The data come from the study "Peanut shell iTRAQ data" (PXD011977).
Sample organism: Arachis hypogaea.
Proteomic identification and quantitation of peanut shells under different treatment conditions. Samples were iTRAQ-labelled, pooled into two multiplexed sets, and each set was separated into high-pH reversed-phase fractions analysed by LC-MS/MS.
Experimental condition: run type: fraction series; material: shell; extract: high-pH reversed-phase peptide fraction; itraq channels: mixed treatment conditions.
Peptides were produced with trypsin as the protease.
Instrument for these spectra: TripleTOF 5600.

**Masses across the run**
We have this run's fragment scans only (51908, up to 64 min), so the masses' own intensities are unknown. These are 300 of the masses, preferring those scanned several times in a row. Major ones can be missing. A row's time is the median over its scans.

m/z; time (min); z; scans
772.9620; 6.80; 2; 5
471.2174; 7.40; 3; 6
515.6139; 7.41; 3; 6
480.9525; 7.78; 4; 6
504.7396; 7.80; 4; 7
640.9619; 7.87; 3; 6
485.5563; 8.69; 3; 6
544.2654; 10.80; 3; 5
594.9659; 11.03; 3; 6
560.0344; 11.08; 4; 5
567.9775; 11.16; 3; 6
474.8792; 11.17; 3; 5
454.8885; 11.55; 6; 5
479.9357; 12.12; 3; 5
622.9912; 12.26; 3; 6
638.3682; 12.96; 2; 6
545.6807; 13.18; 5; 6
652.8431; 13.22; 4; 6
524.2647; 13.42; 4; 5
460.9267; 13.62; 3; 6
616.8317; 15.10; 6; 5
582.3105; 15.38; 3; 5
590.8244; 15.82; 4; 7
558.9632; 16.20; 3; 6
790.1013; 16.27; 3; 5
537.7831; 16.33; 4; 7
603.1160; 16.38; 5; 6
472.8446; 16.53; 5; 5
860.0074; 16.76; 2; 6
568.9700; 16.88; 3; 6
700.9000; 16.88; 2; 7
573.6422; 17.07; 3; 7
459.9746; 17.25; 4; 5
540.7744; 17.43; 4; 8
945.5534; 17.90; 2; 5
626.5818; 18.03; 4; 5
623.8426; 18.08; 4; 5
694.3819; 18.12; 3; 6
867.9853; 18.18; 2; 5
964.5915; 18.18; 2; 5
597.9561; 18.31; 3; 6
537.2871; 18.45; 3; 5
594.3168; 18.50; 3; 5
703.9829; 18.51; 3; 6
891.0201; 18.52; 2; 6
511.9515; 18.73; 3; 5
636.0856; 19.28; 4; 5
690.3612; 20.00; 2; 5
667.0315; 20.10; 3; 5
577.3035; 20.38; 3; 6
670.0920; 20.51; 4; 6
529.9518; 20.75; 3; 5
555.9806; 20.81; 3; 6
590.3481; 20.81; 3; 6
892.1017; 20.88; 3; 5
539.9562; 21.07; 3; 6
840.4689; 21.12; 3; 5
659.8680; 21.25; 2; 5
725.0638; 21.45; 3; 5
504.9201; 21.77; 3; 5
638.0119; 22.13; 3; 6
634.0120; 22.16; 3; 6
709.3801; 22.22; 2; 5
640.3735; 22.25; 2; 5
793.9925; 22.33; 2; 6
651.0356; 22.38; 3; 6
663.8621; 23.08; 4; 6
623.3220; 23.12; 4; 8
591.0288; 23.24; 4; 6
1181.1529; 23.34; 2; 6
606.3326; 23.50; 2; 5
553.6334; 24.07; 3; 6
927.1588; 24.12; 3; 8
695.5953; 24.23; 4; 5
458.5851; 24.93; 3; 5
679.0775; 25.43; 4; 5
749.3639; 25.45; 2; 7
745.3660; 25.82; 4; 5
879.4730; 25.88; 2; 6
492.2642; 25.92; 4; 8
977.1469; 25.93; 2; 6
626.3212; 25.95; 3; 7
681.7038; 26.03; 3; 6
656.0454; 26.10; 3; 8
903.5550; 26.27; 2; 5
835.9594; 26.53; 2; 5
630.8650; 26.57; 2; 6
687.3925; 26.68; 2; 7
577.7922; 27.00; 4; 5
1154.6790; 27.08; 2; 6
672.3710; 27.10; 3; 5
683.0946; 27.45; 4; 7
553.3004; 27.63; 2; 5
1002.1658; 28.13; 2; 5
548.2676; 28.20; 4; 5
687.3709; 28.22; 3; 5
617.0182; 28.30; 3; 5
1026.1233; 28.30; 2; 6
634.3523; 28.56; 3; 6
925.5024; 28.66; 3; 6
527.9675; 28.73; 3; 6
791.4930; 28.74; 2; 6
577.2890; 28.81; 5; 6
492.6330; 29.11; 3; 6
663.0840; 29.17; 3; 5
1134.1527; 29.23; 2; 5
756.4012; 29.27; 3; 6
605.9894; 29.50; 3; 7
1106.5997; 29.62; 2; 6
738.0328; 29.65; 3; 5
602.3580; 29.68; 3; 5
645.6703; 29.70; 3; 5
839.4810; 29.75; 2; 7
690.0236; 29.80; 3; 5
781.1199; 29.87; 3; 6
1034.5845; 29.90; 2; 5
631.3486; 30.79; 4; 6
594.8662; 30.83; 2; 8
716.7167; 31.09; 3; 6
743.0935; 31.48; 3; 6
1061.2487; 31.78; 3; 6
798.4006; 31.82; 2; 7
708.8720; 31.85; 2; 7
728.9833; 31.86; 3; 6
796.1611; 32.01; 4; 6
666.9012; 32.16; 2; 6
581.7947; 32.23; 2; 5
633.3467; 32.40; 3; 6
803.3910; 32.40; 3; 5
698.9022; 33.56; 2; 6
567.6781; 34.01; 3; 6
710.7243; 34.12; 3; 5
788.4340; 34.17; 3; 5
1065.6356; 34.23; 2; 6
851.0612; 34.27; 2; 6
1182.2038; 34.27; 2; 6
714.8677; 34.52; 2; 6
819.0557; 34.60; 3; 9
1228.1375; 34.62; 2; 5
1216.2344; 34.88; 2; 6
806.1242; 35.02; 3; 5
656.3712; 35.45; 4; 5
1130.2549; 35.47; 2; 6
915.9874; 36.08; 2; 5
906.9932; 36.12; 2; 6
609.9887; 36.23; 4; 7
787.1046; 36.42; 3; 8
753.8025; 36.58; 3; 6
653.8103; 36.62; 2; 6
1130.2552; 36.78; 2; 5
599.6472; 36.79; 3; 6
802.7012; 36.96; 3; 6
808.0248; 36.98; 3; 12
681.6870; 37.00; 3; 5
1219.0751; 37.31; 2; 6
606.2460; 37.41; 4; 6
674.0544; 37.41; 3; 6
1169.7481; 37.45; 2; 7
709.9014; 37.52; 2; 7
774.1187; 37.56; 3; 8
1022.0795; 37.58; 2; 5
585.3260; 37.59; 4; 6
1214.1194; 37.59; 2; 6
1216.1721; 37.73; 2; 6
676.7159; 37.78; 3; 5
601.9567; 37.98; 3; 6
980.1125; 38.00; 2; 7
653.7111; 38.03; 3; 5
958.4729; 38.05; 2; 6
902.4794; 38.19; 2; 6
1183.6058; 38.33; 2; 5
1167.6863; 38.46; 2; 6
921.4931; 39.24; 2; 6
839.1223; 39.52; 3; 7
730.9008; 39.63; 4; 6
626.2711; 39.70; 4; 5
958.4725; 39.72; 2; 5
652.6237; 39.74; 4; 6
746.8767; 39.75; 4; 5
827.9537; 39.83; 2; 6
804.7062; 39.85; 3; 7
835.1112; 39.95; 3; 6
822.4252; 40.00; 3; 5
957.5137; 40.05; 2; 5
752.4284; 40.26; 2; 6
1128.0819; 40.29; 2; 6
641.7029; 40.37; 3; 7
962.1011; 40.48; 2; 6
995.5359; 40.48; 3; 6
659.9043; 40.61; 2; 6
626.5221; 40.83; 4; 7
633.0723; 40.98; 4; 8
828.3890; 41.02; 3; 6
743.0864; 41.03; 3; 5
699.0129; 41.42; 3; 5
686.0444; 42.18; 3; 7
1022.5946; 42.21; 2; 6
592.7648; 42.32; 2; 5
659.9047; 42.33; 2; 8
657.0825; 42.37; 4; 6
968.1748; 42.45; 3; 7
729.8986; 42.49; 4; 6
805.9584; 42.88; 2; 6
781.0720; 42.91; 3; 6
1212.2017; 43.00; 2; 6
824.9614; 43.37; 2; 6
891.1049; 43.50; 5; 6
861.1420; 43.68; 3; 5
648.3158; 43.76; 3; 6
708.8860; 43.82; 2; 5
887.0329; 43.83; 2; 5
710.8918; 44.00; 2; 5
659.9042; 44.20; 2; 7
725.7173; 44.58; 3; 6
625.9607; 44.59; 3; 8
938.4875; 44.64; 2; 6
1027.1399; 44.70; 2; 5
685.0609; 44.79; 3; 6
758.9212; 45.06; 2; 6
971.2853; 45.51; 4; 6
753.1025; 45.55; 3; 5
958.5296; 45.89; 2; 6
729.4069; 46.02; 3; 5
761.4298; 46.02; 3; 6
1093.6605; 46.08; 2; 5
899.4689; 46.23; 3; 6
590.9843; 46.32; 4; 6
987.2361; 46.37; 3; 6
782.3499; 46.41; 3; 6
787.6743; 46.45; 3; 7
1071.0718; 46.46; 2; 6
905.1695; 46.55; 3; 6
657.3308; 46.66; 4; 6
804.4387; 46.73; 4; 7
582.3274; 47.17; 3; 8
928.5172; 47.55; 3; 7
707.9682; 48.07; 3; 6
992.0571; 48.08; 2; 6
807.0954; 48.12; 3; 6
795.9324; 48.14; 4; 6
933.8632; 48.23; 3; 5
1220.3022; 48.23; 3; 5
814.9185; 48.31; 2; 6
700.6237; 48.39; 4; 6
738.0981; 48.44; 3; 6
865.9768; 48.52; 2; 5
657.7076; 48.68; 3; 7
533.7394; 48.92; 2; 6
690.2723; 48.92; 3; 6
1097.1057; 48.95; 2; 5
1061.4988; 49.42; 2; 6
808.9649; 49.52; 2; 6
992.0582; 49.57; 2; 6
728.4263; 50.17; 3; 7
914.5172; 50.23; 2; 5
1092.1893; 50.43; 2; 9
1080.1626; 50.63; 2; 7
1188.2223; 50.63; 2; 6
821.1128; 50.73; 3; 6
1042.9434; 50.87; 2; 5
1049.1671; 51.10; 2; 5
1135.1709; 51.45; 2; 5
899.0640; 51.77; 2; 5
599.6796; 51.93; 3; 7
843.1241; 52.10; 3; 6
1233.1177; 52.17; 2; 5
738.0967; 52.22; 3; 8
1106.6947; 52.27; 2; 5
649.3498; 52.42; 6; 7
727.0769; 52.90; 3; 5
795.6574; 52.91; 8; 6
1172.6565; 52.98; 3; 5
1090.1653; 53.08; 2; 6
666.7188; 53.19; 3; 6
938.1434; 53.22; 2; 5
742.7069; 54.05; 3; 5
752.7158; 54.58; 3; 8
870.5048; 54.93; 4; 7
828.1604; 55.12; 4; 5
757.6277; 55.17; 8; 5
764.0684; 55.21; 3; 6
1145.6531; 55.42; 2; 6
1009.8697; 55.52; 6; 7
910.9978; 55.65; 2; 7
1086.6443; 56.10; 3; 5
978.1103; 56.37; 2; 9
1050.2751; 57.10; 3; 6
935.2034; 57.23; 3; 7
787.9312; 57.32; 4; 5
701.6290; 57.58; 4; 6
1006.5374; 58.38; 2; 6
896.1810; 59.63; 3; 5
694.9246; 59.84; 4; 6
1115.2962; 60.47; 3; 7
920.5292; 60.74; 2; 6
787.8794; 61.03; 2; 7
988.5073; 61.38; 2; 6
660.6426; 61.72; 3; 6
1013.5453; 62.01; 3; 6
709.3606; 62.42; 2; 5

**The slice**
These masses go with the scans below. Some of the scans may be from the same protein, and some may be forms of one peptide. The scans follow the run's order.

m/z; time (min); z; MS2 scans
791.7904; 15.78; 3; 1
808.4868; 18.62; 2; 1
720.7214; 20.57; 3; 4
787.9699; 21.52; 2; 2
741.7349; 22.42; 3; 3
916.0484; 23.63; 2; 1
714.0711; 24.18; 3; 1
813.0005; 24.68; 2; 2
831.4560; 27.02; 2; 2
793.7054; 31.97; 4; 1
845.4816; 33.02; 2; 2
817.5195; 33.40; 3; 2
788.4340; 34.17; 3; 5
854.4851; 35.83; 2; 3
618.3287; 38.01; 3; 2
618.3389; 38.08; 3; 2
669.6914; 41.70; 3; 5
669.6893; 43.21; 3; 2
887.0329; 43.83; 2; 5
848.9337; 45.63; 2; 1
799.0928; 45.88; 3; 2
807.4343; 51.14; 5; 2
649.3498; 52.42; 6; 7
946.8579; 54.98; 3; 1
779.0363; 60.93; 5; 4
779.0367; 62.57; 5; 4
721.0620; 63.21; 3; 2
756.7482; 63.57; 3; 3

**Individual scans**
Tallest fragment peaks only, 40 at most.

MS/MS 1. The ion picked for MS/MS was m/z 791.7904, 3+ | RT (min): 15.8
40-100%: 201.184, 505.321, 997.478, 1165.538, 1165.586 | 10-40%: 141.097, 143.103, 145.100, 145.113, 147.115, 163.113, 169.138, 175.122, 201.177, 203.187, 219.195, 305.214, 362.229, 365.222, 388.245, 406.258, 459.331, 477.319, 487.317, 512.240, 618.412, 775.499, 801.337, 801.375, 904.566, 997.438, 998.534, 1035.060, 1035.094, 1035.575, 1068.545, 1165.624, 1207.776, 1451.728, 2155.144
Shortlist:
1) [iTRAQ8plex]-TVIGTK[iTRAQ8plex]PAPVMASYSSR | 0.90
Labelled peaks: 1165.586 (y11) | 997.478 (y9) | 505.321 (b2) | 618.412 (b3) | 406.258 (b1) | 305.214 (tag ion) | 175.122 (y1) | 487.317 (b2-H2O) | 512.240 (y4)

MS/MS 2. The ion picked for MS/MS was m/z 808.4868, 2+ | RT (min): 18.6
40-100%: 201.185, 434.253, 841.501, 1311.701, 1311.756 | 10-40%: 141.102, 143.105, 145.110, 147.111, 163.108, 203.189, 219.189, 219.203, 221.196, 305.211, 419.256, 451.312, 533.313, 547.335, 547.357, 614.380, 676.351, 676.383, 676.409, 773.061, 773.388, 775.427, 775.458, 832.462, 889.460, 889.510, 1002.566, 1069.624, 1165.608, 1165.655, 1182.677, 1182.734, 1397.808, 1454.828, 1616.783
Shortlist:
1) [iTRAQ8plex]-EIEVGGIYK[iTRAQ8plex] | 0.99
Labelled peaks: 434.253 (b1) | 841.501 (y5) | 451.312 (y1) | 547.335 (b2) | 775.458 (b4) | 676.383 (b3) | 305.211 (tag ion) | 1002.566 (b7) | 614.380 (y2) | 1069.624 (y7) | 889.510 (b6) | 832.462 (b5) | 1165.655 (b8)

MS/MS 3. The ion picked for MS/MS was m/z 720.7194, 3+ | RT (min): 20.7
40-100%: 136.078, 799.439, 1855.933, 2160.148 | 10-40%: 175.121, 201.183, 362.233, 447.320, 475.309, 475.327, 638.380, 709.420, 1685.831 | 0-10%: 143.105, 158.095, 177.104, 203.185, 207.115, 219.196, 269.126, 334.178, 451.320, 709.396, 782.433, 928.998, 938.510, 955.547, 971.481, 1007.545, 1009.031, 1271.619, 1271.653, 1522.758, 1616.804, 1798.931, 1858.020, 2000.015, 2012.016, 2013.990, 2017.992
Shortlist:
1) [iTRAQ8plex]-GIYAYGFERPSAIQQR | 0.90
Labelled peaks: 2160.148 (prec) | 799.439 (y7) | 136.078 (imm. Y) | 362.233 (b1) | 175.121 (y1) | 638.380 (b3) | 447.320 (a2) | 475.327 (b2) | 709.420 (b4) | 1685.831 (y14) | 955.547 (y8) | 1271.653 (y11-NH3) | 158.095 (y1-NH3) | 1798.931 (y15) | 938.510 (y8-NH3) | 1522.758 (y13)

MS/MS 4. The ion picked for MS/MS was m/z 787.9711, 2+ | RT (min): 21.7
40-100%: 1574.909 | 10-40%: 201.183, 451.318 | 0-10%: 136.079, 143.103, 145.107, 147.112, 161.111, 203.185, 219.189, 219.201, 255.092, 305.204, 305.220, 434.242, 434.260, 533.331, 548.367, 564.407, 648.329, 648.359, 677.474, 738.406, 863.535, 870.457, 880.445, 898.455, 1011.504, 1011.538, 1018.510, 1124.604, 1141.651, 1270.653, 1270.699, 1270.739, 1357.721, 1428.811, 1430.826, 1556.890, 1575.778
Shortlist:
1) [iTRAQ8plex]-EVDSYLLK[iTRAQ8plex] | 0.99
Labelled peaks: 451.318 (y1) | 434.260 (b1) | 564.407 (y2) | 1011.538 (b6) | 648.359 (b3) | 898.455 (b5) | 880.445 (b5-H2O) | 870.457 (a5) | 533.331 (b2) | 1124.604 (b7) | 136.079 (imm. Y)

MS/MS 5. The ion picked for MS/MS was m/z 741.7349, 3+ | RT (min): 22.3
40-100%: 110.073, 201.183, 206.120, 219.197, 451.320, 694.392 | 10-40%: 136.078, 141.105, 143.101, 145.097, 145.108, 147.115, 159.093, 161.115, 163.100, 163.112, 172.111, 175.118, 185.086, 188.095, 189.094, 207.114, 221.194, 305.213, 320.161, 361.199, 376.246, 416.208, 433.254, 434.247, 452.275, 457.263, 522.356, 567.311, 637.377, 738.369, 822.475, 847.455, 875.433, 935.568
Shortlist:
1) [iTRAQ8plex]-FN[Deamidated]GGGHINHSIFWK[iTRAQ8plex] | 0.50
Labelled peaks: 451.320 (y1) | 110.073 (imm. H) | 567.311 (b2) | 305.213 (tag ion) | 159.093 (imm. W) | 738.369 (b5) | 875.433 (b6) | 452.275 (b1)

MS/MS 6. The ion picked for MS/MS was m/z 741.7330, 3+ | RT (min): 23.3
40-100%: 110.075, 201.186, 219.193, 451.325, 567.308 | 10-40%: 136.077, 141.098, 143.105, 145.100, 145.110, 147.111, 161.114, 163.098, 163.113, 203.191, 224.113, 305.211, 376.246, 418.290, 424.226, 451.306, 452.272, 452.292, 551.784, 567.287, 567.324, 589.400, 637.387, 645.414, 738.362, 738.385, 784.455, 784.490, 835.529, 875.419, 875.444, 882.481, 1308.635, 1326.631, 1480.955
Shortlist:
1) [iTRAQ8plex]-FN[Deamidated]GGGHINHSIFWK[iTRAQ8plex] | 0.99
Labelled peaks: 451.325 (y1) | 567.308 (b2) | 738.362 (b5) | 305.211 (tag ion) | 452.272 (b1) | 875.444 (b6) | 1326.631 (b10) | 637.387 (y2) | 1308.635 (b10-H2O) | 784.455 (y3) | 551.784 (b8^2+)

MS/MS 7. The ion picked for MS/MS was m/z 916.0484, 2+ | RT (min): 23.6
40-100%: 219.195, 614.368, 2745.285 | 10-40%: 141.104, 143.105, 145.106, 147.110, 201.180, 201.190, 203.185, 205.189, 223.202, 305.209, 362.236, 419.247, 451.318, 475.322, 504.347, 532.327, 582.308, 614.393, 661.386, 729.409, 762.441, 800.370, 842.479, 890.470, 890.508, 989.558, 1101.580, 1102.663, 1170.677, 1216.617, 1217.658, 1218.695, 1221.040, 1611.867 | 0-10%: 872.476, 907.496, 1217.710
Shortlist:
1) [iTRAQ8plex]-GGLETQVLDYK[iTRAQ8plex] | 0.50
2) [iTRAQ8plex]-GGIETQVIDYK[iTRAQ8plex] | 0.50
The sequence fits with Ile and with Leu.
Labelled peaks, assuming the first: 989.558 (b7) | 661.386 (b4) | 1217.658 (b9) | 451.318 (y1) | 842.479 (y4) | 729.409 (y3) | 614.393 (y2) | 504.347 (a3) | 762.441 (b5) | 419.247 (b2) | 362.236 (b1) | 1170.677 (y7) | 907.496 (prec-NH3^2+) | 872.476 (b6-H2O)

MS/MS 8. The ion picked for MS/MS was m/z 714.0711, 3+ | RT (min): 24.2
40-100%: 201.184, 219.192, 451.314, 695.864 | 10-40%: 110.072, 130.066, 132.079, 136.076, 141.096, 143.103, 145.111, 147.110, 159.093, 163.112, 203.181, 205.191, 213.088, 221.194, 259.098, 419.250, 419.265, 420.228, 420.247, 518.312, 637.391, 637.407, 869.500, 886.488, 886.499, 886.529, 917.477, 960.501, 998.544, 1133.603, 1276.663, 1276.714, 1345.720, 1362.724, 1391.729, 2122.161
Shortlist:
1) [iTRAQ8plex]-NVRPDYLNNIWK[iTRAQ8plex] | 0.99
Labelled peaks: 695.864 (b9^2+) | 451.314 (y1) | 637.391 (y2) | 886.499 (b5) | 159.093 (imm. W) | 136.076 (imm. Y) | 1276.663 (b8) | 419.250 (b1) | 518.312 (b2)

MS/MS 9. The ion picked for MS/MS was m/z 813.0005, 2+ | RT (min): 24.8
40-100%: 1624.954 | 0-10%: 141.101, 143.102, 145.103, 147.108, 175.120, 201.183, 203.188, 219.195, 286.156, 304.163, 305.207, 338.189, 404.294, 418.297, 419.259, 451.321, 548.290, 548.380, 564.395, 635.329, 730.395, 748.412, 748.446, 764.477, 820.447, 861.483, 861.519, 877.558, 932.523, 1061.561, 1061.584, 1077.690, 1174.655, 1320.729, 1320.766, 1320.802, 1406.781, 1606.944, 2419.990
Shortlist:
1) [iTRAQ8plex]-NESLIAELK[iTRAQ8plex] | 0.99
Labelled peaks: 1624.954 (prec) | 451.321 (y1) | 635.329 (b3) | 861.483 (b5) | 748.412 (b4) | 564.395 (y2) | 419.259 (b1) | 1174.655 (b8) | 764.477 (y4) | 1061.584 (b7) | 548.290 (b2) | 932.523 (b6) | 730.395 (b4-H2O) | 1077.690 (y7) | 877.558 (y5)

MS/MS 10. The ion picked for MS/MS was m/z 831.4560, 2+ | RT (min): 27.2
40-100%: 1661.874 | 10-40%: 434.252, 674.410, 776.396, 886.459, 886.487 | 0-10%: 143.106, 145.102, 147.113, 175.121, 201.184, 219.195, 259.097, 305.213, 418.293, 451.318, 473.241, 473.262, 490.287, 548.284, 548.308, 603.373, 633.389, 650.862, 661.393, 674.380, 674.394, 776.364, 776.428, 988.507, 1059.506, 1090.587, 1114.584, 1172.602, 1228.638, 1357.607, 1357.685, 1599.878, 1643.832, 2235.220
Shortlist:
1) [iTRAQ8plex]-ENIDPDALPFAR | 0.99
Labelled peaks: 886.487 (y8) | 776.396 (b4) | 434.252 (b1) | 674.394 (y6) | 1228.638 (y11) | 175.121 (y1) | 473.262 (y4-NH3) | 490.287 (y4) | 305.213 (tag ion) | 633.389 (a3) | 548.308 (b2) | 1114.584 (y10) | 1172.602 (b8) | 661.393 (b3) | 988.507 (b6) | 1059.506 (b7) | 603.373 (y5)

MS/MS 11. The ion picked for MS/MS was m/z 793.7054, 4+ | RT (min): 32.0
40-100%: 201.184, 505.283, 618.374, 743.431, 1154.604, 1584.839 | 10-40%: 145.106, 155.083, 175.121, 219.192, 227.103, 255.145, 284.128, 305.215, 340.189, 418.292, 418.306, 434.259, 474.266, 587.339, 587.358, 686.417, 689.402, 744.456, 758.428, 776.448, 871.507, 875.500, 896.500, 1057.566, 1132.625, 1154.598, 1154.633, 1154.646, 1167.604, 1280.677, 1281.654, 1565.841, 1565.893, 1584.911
Shortlist:
1) [iTRAQ8plex]-EALASVEEK[iTRAQ8plex]PEIIPGEQGVIEVAR | 0.99
Labelled peaks: 1154.604 (y11) | 743.431 (y7) | 505.283 (b2) | 618.374 (b3) | 434.259 (b1) | 227.103 (PE internal) | 1057.566 (y10) | 587.358 (y5) | 1565.893 (b9) | 305.215 (tag ion) | 689.402 (b4) | 776.448 (b5) | 175.121 (y1) | 474.266 (y4) | 871.507 (y8) | 896.500 (b11^2+) | 686.417 (y6) | 155.083 (PG internal) | 758.428 (b5-H2O) | 875.500 (b6)

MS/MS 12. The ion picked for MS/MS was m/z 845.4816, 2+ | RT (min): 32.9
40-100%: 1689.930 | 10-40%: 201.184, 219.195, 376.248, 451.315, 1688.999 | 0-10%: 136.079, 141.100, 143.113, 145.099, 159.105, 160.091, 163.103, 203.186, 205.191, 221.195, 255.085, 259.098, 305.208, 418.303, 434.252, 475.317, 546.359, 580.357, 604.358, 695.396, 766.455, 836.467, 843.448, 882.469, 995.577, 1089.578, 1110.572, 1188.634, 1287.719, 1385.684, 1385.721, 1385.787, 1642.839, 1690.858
Shortlist:
1) [iTRAQ8plex]-AVEMFIDEK[iTRAQ8plex] | 0.99
Labelled peaks: 1689.930 (prec) | 376.248 (b1) | 451.315 (y1) | 604.358 (b3) | 580.357 (y2) | 475.317 (b2) | 882.469 (b5) | 836.467 (prec-H2O^2+) | 1110.572 (b7)

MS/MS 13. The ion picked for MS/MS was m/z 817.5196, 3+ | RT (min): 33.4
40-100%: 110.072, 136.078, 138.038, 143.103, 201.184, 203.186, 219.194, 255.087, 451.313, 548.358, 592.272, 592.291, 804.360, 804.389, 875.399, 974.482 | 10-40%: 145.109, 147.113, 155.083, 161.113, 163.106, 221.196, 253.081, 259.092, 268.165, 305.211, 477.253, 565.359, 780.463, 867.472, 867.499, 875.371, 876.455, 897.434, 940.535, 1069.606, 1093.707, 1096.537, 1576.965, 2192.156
Shortlist:
1) [iTRAQ8plex]-K[iTRAQ8plex]LEDLQQLVLNPK[iTRAQ8plex] | 0.60
2) [iTRAQ8plex]-AK[iTRAQ8plex]LSSPK[iTRAQ8plex]FVEK[iTRAQ8plex] | 0.10
Another sequence also explains some of the peaks.
Labelled peaks, assuming the first: 451.313 (y1) | 305.211 (tag ion) | 1576.965 (b8) | 780.463 (b8-NH3^2+)

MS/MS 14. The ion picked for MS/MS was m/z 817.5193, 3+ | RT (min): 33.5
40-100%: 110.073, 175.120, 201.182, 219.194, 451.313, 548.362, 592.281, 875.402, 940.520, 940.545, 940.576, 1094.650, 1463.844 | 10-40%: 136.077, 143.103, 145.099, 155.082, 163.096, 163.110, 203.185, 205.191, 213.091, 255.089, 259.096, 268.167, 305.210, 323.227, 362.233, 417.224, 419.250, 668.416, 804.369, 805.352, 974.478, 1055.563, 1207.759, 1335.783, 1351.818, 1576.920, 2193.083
Shortlist:
1) [iTRAQ8plex]-K[iTRAQ8plex]LEDLQQLVLNPK[iTRAQ8plex] | 0.99
Labelled peaks: 548.362 (y2) | 1094.650 (b4) | 451.313 (y1) | 1463.844 (b7) | 1335.783 (b6) | 305.210 (tag ion) | 1576.920 (b8)

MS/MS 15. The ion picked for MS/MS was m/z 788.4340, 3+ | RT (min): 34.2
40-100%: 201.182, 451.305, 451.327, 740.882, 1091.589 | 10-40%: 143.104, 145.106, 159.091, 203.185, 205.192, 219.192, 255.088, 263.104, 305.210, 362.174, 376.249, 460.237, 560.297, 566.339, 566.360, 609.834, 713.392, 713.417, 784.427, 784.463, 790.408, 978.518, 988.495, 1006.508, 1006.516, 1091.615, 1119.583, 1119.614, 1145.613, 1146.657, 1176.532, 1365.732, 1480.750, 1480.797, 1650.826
Shortlist:
1) [iTRAQ8plex]-AEREESLVFDVAFDK[iTRAQ8plex] | 0.99
Labelled peaks: 740.882 (b10^2+) | 451.327 (y1) | 609.834 (b8^2+) | 560.297 (b7^2+) | 566.339 (y2) | 1006.508 (b6) | 784.463 (y4) | 713.417 (y3) | 1145.613 (y7) | 376.249 (b1) | 790.408 (b11^2+) | 1365.732 (b9) | 1119.583 (b7) | 263.104 (FD internal) | 305.210 (tag ion) | 978.518 (a6) | 460.237 (b5^2+) | 1480.750 (b10) | 988.495 (b6-H2O)

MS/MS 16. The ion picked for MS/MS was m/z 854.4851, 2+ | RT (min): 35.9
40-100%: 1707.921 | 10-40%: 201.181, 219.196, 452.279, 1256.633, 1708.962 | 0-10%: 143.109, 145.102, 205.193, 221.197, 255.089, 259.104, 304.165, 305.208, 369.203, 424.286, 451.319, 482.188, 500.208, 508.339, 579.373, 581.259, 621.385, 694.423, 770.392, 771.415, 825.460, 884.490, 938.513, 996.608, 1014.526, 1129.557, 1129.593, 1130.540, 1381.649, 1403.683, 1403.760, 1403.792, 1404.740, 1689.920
Shortlist:
1) [iTRAQ8plex]-FFGNLMDAGK[iTRAQ8plex] | 0.99
Labelled peaks: 1707.921 (prec) | 452.279 (b1) | 1256.633 (y9) | 451.319 (y1) | 579.373 (y3) | 424.286 (a1) | 508.339 (y2) | 825.460 (y5) | 1129.557 (b7) | 1014.526 (b6) | 938.513 (y6)

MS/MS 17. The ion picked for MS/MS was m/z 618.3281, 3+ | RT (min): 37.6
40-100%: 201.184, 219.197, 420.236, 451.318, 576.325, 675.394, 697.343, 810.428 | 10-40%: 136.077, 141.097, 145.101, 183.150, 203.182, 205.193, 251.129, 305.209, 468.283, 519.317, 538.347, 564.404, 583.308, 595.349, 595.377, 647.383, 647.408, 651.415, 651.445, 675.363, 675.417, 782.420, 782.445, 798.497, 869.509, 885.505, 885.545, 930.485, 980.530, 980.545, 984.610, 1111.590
Shortlist:
1) [iTRAQ8plex]-YDNLIGMFGSK[iTRAQ8plex] | 0.99
Labelled peaks: 697.343 (b3) | 810.428 (b4) | 451.318 (y1) | 595.377 (y3) | 583.308 (b2) | 980.530 (b6) | 930.485 (y6) | 538.347 (y2) | 468.283 (b1) | 136.077 (imm. Y) | 1111.590 (b7)

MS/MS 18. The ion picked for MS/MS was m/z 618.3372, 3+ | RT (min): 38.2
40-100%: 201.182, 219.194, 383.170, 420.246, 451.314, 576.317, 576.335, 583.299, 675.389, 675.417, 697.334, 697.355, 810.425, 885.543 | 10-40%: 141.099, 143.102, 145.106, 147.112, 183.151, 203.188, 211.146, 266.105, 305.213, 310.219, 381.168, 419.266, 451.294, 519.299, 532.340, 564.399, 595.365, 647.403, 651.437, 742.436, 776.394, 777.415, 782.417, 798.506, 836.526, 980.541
Same precursor as scan 17. Shared peaks include scan 17's b2, b3, b4, b6, y1 and y3.
Shortlist:
1) [iTRAQ8plex]-YDNLIGMFGSK[iTRAQ8plex] | 0.99
Labelled peaks: 697.355 (b3) | 451.314 (y1) | 810.425 (b4) | 583.299 (b2) | 980.541 (b6) | 595.365 (y3) | 742.436 (y4) | 305.213 (tag ion)

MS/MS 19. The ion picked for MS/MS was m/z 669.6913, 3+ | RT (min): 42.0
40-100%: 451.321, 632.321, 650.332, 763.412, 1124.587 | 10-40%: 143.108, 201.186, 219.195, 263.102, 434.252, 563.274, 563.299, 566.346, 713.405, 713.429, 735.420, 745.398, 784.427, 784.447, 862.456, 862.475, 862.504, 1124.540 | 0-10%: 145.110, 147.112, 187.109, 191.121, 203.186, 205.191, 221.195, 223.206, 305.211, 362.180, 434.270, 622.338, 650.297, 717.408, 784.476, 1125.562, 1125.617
Compared with scan 15, this peptide measures about 356.23 Da lighter. The peaks in common include that scan's y1, y2, y3 and y4.
Shortlist:
1) [iTRAQ8plex]-EESLVFDVAFDK[iTRAQ8plex] | 0.99
Labelled peaks: 763.412 (b4) | 650.332 (b3) | 451.321 (y1) | 632.321 (b3-H2O) | 1124.587 (b7) | 566.346 (y2) | 862.475 (b5) | 713.405 (y3) | 434.252 (b1) | 745.398 (b4-H2O) | 563.299 (b2) | 784.447 (y4) | 735.420 (a4) | 263.102 (FD internal) | 305.211 (tag ion) | 622.338 (a3)

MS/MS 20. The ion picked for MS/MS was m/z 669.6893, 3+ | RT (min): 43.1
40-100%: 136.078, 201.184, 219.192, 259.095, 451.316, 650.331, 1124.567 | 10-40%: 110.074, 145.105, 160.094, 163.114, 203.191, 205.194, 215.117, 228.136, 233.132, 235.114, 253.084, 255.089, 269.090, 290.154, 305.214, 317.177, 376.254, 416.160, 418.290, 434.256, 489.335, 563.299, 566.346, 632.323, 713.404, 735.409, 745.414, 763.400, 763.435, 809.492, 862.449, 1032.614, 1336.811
The same precursor as scan 19. The peaks in common include scan 19's b1, b2, b3, b4, b7, y1, y2 and y3.
Shortlist:
1) [iTRAQ8plex]-EESLVFDVAFDK[iTRAQ8plex] | 0.99
Labelled peaks: 451.316 (y1) | 650.331 (b3) | 1124.567 (b7) | 566.346 (y2) | 713.404 (y3) | 563.299 (b2) | 632.323 (b3-H2O) | 745.414 (b4-H2O) | 434.256 (b1) | 305.214 (tag ion) | 763.400 (b4)

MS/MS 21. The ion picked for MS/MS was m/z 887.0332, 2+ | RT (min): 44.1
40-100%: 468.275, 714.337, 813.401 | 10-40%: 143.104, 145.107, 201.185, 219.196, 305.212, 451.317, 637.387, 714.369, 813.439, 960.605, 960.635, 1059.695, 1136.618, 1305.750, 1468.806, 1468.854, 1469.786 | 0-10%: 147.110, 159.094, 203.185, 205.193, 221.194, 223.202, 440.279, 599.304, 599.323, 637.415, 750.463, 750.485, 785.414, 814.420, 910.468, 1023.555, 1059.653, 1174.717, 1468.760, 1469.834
Shortlist:
1) [iTRAQ8plex]-YMDVPILWK[iTRAQ8plex] | 0.99
Labelled peaks: 714.337 (b3) | 813.401 (b4) | 468.275 (b1) | 451.317 (y1) | 960.605 (y5) | 637.387 (y2) | 1136.618 (b7) | 305.212 (tag ion) | 1059.695 (y6) | 1305.750 (y8) | 910.468 (b5) | 1174.717 (y7) | 750.485 (y3) | 440.279 (a1) | 599.323 (b2) | 1023.555 (b6) | 159.094 (imm. W) | 785.414 (a4)

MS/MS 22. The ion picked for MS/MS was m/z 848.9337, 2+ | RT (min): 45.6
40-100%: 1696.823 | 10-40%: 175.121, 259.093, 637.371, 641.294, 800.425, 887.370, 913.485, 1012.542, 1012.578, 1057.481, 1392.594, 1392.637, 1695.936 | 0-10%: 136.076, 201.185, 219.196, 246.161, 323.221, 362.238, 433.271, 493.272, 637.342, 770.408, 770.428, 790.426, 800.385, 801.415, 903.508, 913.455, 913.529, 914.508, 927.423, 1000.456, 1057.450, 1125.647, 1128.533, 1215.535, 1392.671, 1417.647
Shortlist:
1) [iTRAQ8plex]-GMFGDDIFTSFR | 0.90
Labelled peaks: 1057.481 (y9) | 175.121 (y1) | 362.238 (b1) | 493.272 (b2) | 770.428 (y6) | 927.423 (b6) | 1000.456 (y8)
Likely co-fragmented peptide: [iTRAQ8plex]-QFGYIVLTTSAGIMDHEEAR, charge 3, m/z 848.12; its peaks: 800.425 (b4) | 887.370 (y7) | 1012.578 (b6) | 1417.647 (y13)

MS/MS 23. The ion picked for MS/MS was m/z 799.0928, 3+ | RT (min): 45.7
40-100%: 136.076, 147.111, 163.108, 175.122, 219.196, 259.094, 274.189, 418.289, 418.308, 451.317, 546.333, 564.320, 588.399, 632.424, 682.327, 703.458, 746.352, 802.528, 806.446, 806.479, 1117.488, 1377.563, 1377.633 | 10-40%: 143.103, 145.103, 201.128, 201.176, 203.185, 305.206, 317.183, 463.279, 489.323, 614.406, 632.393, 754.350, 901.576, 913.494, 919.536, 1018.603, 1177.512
Shortlist:
1) [iTRAQ8plex]-SATIEIVPYFTDSFGNSSR | 0.90
Labelled peaks: 136.076 (imm. Y) | 806.446 (b5) | 175.122 (y1) | 1377.633 (y12) | 1117.488 (y10) | 564.320 (b3) | 463.279 (b2) | 919.536 (b6) | 1018.603 (b7) | 754.350 (y7)

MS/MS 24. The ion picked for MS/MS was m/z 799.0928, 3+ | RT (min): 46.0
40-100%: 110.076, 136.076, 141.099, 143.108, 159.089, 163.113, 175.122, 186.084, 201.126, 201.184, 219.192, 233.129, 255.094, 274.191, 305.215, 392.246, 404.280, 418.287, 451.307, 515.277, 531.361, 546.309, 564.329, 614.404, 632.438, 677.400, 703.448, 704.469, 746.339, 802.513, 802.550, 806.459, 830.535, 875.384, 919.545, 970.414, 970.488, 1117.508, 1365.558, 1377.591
Same precursor as scan 23 and at about the same time. Shared peaks include scan 23's b3, b5, b6, y1 and y10.
Shortlist:
1) [iTRAQ8plex]-SATIEIVPYFTDSFGNSSR | 0.99
Labelled peaks: 175.122 (y1) | 564.329 (b3) | 806.459 (b5) | 136.076 (imm. Y) | 1117.508 (y10) | 305.215 (tag ion) | 1377.591 (y12) | 677.400 (b4) | 919.545 (b6) | 392.246 (b1) | 970.414 (y9) | 546.309 (b3-H2O)

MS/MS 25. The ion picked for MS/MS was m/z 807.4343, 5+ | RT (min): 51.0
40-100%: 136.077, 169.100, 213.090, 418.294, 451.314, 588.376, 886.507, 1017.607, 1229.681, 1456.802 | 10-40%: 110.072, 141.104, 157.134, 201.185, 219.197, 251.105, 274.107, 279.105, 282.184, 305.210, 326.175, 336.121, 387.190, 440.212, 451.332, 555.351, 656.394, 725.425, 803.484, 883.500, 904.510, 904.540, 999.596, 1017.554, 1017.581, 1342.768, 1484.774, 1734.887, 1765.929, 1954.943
Shortlist:
1) [iTRAQ8plex]-LHTFTLPDLNYDYGALEPAISGEIMEIHHK[iTRAQ8plex] | 0.99
Labelled peaks: 886.507 (b5-H2O) | 136.077 (imm. Y) | 1017.607 (b6) | 1229.681 (b8) | 418.294 (b1) | 588.376 (y2) | 451.314 (y1) | 1456.802 (b10) | 725.425 (y3) | 555.351 (b2) | 1734.887 (b12) | 440.212 (PDLN internal) | 1484.774 (y10) | 1765.929 (y13) | 110.072 (imm. H) | 1342.768 (b9) | 904.510 (b5) | 999.596 (b6-H2O) | 305.210 (tag ion) | 656.394 (b3) | 883.500 (y13^2+) | 1954.943 (b14) | 803.484 (b4)

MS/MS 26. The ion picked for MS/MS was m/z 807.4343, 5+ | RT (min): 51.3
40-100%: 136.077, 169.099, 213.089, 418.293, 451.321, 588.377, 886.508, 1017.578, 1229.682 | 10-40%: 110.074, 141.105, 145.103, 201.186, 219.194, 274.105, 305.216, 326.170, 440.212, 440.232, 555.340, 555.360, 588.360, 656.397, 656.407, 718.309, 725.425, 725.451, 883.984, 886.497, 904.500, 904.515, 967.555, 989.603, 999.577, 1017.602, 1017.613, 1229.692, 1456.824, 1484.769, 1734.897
The same precursor as scan 25 and at about the same time. Recurring here: that scan's b6, b8, b10, b12, y1, y2, y3 and y10.
Shortlist:
1) [iTRAQ8plex]-LHTFTLPDLNYDYGALEPAISGEIMEIHHK[iTRAQ8plex] | 0.90
Labelled peaks: 136.077 (imm. Y) | 886.508 (b5-H2O) | 169.099 (PA internal) | 451.321 (y1) | 418.293 (b1) | 588.377 (y2) | 1229.682 (b8) | 1734.897 (b12) | 555.360 (b2) | 1456.824 (b10) | 725.425 (y3) | 110.074 (imm. H) | 440.212 (PDLN internal) | 326.170 (LPD internal) | 904.515 (b5) | 1484.769 (y10) | 274.105 (SGE internal) | 989.603 (a6) | 967.555 (y5) | 1017.602 (b6) | 999.577 (b6-H2O) | 656.407 (b3)

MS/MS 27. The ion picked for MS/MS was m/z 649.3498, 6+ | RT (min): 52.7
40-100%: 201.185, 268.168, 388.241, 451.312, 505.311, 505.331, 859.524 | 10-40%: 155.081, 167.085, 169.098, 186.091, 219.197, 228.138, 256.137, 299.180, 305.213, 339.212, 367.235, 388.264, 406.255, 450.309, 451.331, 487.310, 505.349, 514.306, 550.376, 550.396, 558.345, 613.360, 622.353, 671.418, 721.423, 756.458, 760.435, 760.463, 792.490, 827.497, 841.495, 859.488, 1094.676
Shortlist:
1) [iTRAQ8plex]-TVPSAVPAVVFLSGGQSEEEATLNLNAINQVK[iTRAQ8plex] | 0.60
Labelled peaks: 451.312 (y1) | 859.524 (b6) | 505.331 (b2) | 268.168 (AVP internal) | 388.241 (y4-NH3^2+) | 406.255 (b1) | 760.463 (b5) | 487.310 (b2-H2O) | 550.396 (y2) | 514.306 (PAVVF internal) | 792.490 (y4) | 305.213 (tag ion) | 367.235 (VPAV internal) | 841.495 (b6-H2O)

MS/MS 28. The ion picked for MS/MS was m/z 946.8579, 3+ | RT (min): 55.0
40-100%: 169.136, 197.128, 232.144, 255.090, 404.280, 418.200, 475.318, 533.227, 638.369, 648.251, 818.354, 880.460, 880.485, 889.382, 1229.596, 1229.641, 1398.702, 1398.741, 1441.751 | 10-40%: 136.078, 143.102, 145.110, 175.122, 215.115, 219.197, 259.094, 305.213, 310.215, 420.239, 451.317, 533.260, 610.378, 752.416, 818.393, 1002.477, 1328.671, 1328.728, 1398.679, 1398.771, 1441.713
Shortlist:
1) [iTRAQ8plex]-VAYNQFSDVIPVISLAGINDADGR | 0.99
Labelled peaks: 232.144 (y2) | 533.227 (y5) | 404.280 (b1) | 1229.596 (b8) | 880.485 (b5) | 638.369 (b3) | 475.318 (b2) | 197.128 (PV internal) | 1441.751 (b10) | 418.200 (y4) | 1328.671 (b9) | 752.416 (b4) | 136.078 (imm. Y) | 175.122 (y1) | 215.115 (y2-NH3) | 610.378 (a3)

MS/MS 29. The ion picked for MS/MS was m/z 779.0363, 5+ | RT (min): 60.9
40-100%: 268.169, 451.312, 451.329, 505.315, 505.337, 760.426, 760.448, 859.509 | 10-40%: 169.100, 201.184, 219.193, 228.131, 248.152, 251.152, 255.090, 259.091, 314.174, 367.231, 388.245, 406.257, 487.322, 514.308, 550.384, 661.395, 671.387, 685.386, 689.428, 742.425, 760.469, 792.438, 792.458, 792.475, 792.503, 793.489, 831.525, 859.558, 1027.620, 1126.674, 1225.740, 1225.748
Shortlist:
1) [iTRAQ8plex]-TVPSAVPAVVFLSGGQSEEEATLNLNAINQVK[iTRAQ8plex] | 0.90
Labelled peaks: 859.509 (b6) | 451.312 (y1) | 760.448 (b5) | 505.337 (b2) | 550.384 (y2) | 1126.674 (b9) | 487.322 (b2-H2O) | 406.257 (b1) | 1027.620 (b8) | 367.231 (VPAV internal) | 792.475 (y4) | 1225.748 (b10) | 831.525 (a6)

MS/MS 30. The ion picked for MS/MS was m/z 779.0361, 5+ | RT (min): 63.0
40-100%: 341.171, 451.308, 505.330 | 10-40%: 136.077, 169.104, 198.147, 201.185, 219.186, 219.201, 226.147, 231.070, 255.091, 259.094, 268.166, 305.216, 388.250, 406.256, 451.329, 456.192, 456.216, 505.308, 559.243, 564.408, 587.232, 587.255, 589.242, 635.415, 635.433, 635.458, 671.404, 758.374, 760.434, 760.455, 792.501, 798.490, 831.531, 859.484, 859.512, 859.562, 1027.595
The same precursor as scan 29, but 2 min later. Shared peaks include that scan's b1, b2, b5 and b6.
Shortlist:
1) [iTRAQ8plex]-TVPSAVPAVVFLSGGQSEEEATLNLNAINQVK[iTRAQ8plex] | 0.60
Labelled peaks: 505.330 (b2) | 859.512 (b6) | 760.455 (b5) | 671.404 (b4-H2O) | 792.501 (y4) | 406.256 (b1) | 1027.595 (b8)

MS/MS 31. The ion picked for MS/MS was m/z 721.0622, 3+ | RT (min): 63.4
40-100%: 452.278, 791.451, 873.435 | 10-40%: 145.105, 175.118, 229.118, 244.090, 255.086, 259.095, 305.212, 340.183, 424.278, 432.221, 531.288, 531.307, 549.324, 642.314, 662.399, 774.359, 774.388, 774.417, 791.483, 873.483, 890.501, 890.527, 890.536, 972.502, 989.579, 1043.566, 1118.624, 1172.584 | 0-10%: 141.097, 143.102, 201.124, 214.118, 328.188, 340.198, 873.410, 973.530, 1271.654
Shortlist:
1) [iTRAQ8plex]-FPLEVVEAVVNEVGAER | 0.99
Labelled peaks: 452.278 (b1) | 791.451 (b4) | 873.435 (y8) | 432.221 (y4) | 972.502 (y9) | 175.118 (y1) | 774.388 (y7) | 531.288 (y5) | 1172.584 (y11) | 229.118 (EV internal) | 305.212 (tag ion) | 424.278 (a1) | 890.527 (b5) | 340.183 (PLE internal) | 642.314 (y6-H2O) | 549.324 (b2) | 244.090 (NE internal) | 1043.566 (y10) | 1118.624 (b7) | 989.579 (b6) | 201.124 (EV-CO internal) | 214.118 (VN internal) | 1271.654 (y12)

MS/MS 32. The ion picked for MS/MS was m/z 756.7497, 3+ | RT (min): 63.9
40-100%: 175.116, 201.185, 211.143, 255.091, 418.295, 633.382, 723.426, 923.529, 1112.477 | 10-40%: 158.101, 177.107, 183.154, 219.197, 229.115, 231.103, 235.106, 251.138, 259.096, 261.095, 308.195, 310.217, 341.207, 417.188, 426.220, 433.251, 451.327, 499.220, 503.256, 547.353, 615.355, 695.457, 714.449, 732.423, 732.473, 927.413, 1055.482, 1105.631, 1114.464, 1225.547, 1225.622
Shortlist:
1) [iTRAQ8plex]-IQSVPLVIGQFMEMVDR with an M+2 precursor | 0.85
Labelled peaks: 418.295 (b1) | 633.382 (b3) | 1112.477 (y9) | 175.116 (y1) | 714.449 (b4-H2O) | 927.413 (y7) | 1055.482 (y8) | 1225.547 (y10)

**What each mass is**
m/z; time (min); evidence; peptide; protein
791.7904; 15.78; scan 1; [iTRAQ8plex]-TVIGTK[iTRAQ8plex]PAPVMASYSSR; non-specific serine/threonine protein kinase (A0A444ZQI3)
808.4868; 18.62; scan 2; [iTRAQ8plex]-EIEVGGIYK[iTRAQ8plex]; Polyribonucleotide nucleotidyltransferase 2, mitochondrial (A0A445D3J6)
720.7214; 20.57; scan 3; [iTRAQ8plex]-GIYAYGFERPSAIQQR; a variant or close relative of RNA helicase (A0A445CFQ1)
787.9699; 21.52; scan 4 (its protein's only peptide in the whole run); [iTRAQ8plex]-EVDSYLLK[iTRAQ8plex]; Bet v I/Major latex protein domain-containing protein (A0A445C4W0) (rests on one peptide)
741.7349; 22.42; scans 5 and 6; [iTRAQ8plex]-FN[Deamidated]GGGHINHSIFWK[iTRAQ8plex]; Superoxide dismutase (A0A444X4W6)
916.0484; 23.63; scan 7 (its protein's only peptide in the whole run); [iTRAQ8plex]-GGLETQVLDYK[iTRAQ8plex] (I or L uncertain); Acyl-coenzyme A oxidase (A0A444WUN4) (rests on one peptide)
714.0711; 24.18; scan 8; [iTRAQ8plex]-NVRPDYLNNIWK[iTRAQ8plex]; Superoxide dismutase (A0A444X4W6)
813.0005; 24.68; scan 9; [iTRAQ8plex]-NESLIAELK[iTRAQ8plex]; 1-deoxy-D-xylulose-5-phosphate reductoisomerase (A0A445EQ23)
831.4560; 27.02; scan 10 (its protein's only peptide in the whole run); [iTRAQ8plex]-ENIDPDALPFAR; Malic enzyme (A0A445EIS2) (rests on one peptide)
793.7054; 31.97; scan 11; [iTRAQ8plex]-EALASVEEK[iTRAQ8plex]PEIIPGEQGVIEVAR; 1-deoxy-D-xylulose-5-phosphate reductoisomerase (A0A445EQ23) (or a close relative)
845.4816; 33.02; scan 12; [iTRAQ8plex]-AVEMFIDEK[iTRAQ8plex]; 1-deoxy-D-xylulose-5-phosphate reductoisomerase (A0A445EQ23)
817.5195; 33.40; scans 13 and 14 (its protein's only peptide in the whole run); [iTRAQ8plex]-K[iTRAQ8plex]LEDLQQLVLNPK[iTRAQ8plex]; Tetratricopeptide SHNi-TPR domain-containing protein (A0A444Z9Z3) (rests on one peptide)
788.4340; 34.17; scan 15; [iTRAQ8plex]-AEREESLVFDVAFDK[iTRAQ8plex]; Tyrosinase copper-binding domain-containing protein (A0A445DRB1)
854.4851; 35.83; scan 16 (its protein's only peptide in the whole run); [iTRAQ8plex]-FFGNLMDAGK[iTRAQ8plex]; phosphoglucomutase (alpha-D-glucose-1,6-bisphosphate-dependent) (A0A6B9VF09) (rests on one peptide)
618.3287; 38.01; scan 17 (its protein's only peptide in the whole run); [iTRAQ8plex]-YDNLIGMFGSK[iTRAQ8plex]; Histidine--tRNA ligase, cytoplasmic (A0A445DKF6) (rests on one peptide)
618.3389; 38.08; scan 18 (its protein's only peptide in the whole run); [iTRAQ8plex]-YDNLIGMFGSK[iTRAQ8plex]; Histidine--tRNA ligase, cytoplasmic (A0A445DKF6) (rests on one peptide)
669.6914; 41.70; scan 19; [iTRAQ8plex]-EESLVFDVAFDK[iTRAQ8plex]; Tyrosinase copper-binding domain-containing protein (A0A445DRB1)
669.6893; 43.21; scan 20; [iTRAQ8plex]-EESLVFDVAFDK[iTRAQ8plex]; Tyrosinase copper-binding domain-containing protein (A0A445DRB1)
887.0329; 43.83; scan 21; [iTRAQ8plex]-YMDVPILWK[iTRAQ8plex]; Tyrosinase copper-binding domain-containing protein (A0A445DRB1)
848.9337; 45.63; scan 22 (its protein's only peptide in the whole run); [iTRAQ8plex]-GMFGDDIFTSFR; J domain-containing protein (A0A445EB96) (rests on one peptide)
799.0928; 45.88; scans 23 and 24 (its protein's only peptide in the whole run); [iTRAQ8plex]-SATIEIVPYFTDSFGNSSR; Serine/threonine-protein phosphatase 2A activator (A0A445E5B9) (rests on one peptide)
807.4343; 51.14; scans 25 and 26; [iTRAQ8plex]-LHTFTLPDLNYDYGALEPAISGEIMEIHHK[iTRAQ8plex]; Superoxide dismutase (A0A444X4W6)
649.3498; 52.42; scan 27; [iTRAQ8plex]-TVPSAVPAVVFLSGGQSEEEATLNLNAINQVK[iTRAQ8plex] (uncertain); Fructose-bisphosphate aldolase (T2B9M0), if the peptide is right
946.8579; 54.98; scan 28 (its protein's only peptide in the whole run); [iTRAQ8plex]-VAYNQFSDVIPVISLAGINDADGR; Naringenin,2-oxoglutarate 3-dioxygenase (A0A445EUG6) (rests on one peptide)
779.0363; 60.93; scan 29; [iTRAQ8plex]-TVPSAVPAVVFLSGGQSEEEATLNLNAINQVK[iTRAQ8plex]; Fructose-bisphosphate aldolase (T2B9M0)
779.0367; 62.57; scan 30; [iTRAQ8plex]-TVPSAVPAVVFLSGGQSEEEATLNLNAINQVK[iTRAQ8plex] (uncertain); Fructose-bisphosphate aldolase (T2B9M0), if the peptide is right
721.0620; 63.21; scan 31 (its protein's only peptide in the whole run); [iTRAQ8plex]-FPLEVVEAVVNEVGAER; NADH:flavin oxidoreductase/NADH oxidase N-terminal domain-containing protein (A0A444Z7N4) (rests on one peptide)
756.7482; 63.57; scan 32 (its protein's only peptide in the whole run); [iTRAQ8plex]-IQSVPLVIGQFMEMVDR with an M+2 precursor; 26S proteasome regulatory subunit 6B homolog (A0A445ESM3) (rests on one peptide)

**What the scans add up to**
- Scans 6, 8, 25 and 26: 3 peptides of Superoxide dismutase (Ahy_B10g104164, A0A444X4W6). These scans cover residues 34-63, 101-114 and 224-235 of its 251 residues. Scan 5 may belong here too.
- Scans 9, 11 and 12: 3 peptides of 1-deoxy-D-xylulose-5-phosphate reductoisomerase (Ahy_A01g001970, A0A445EQ23). These scans cover residues 133-165 and 410-418 of its 473 residues. 1 of the peptides could also come from a close relative.
- Scans 15, 19, 20 and 21: 3 peptides of Tyrosinase copper-binding domain-containing protein (Ahy_A03g011642, A0A445DRB1). These scans cover residues 410-418 and 469-483 of its 577 residues.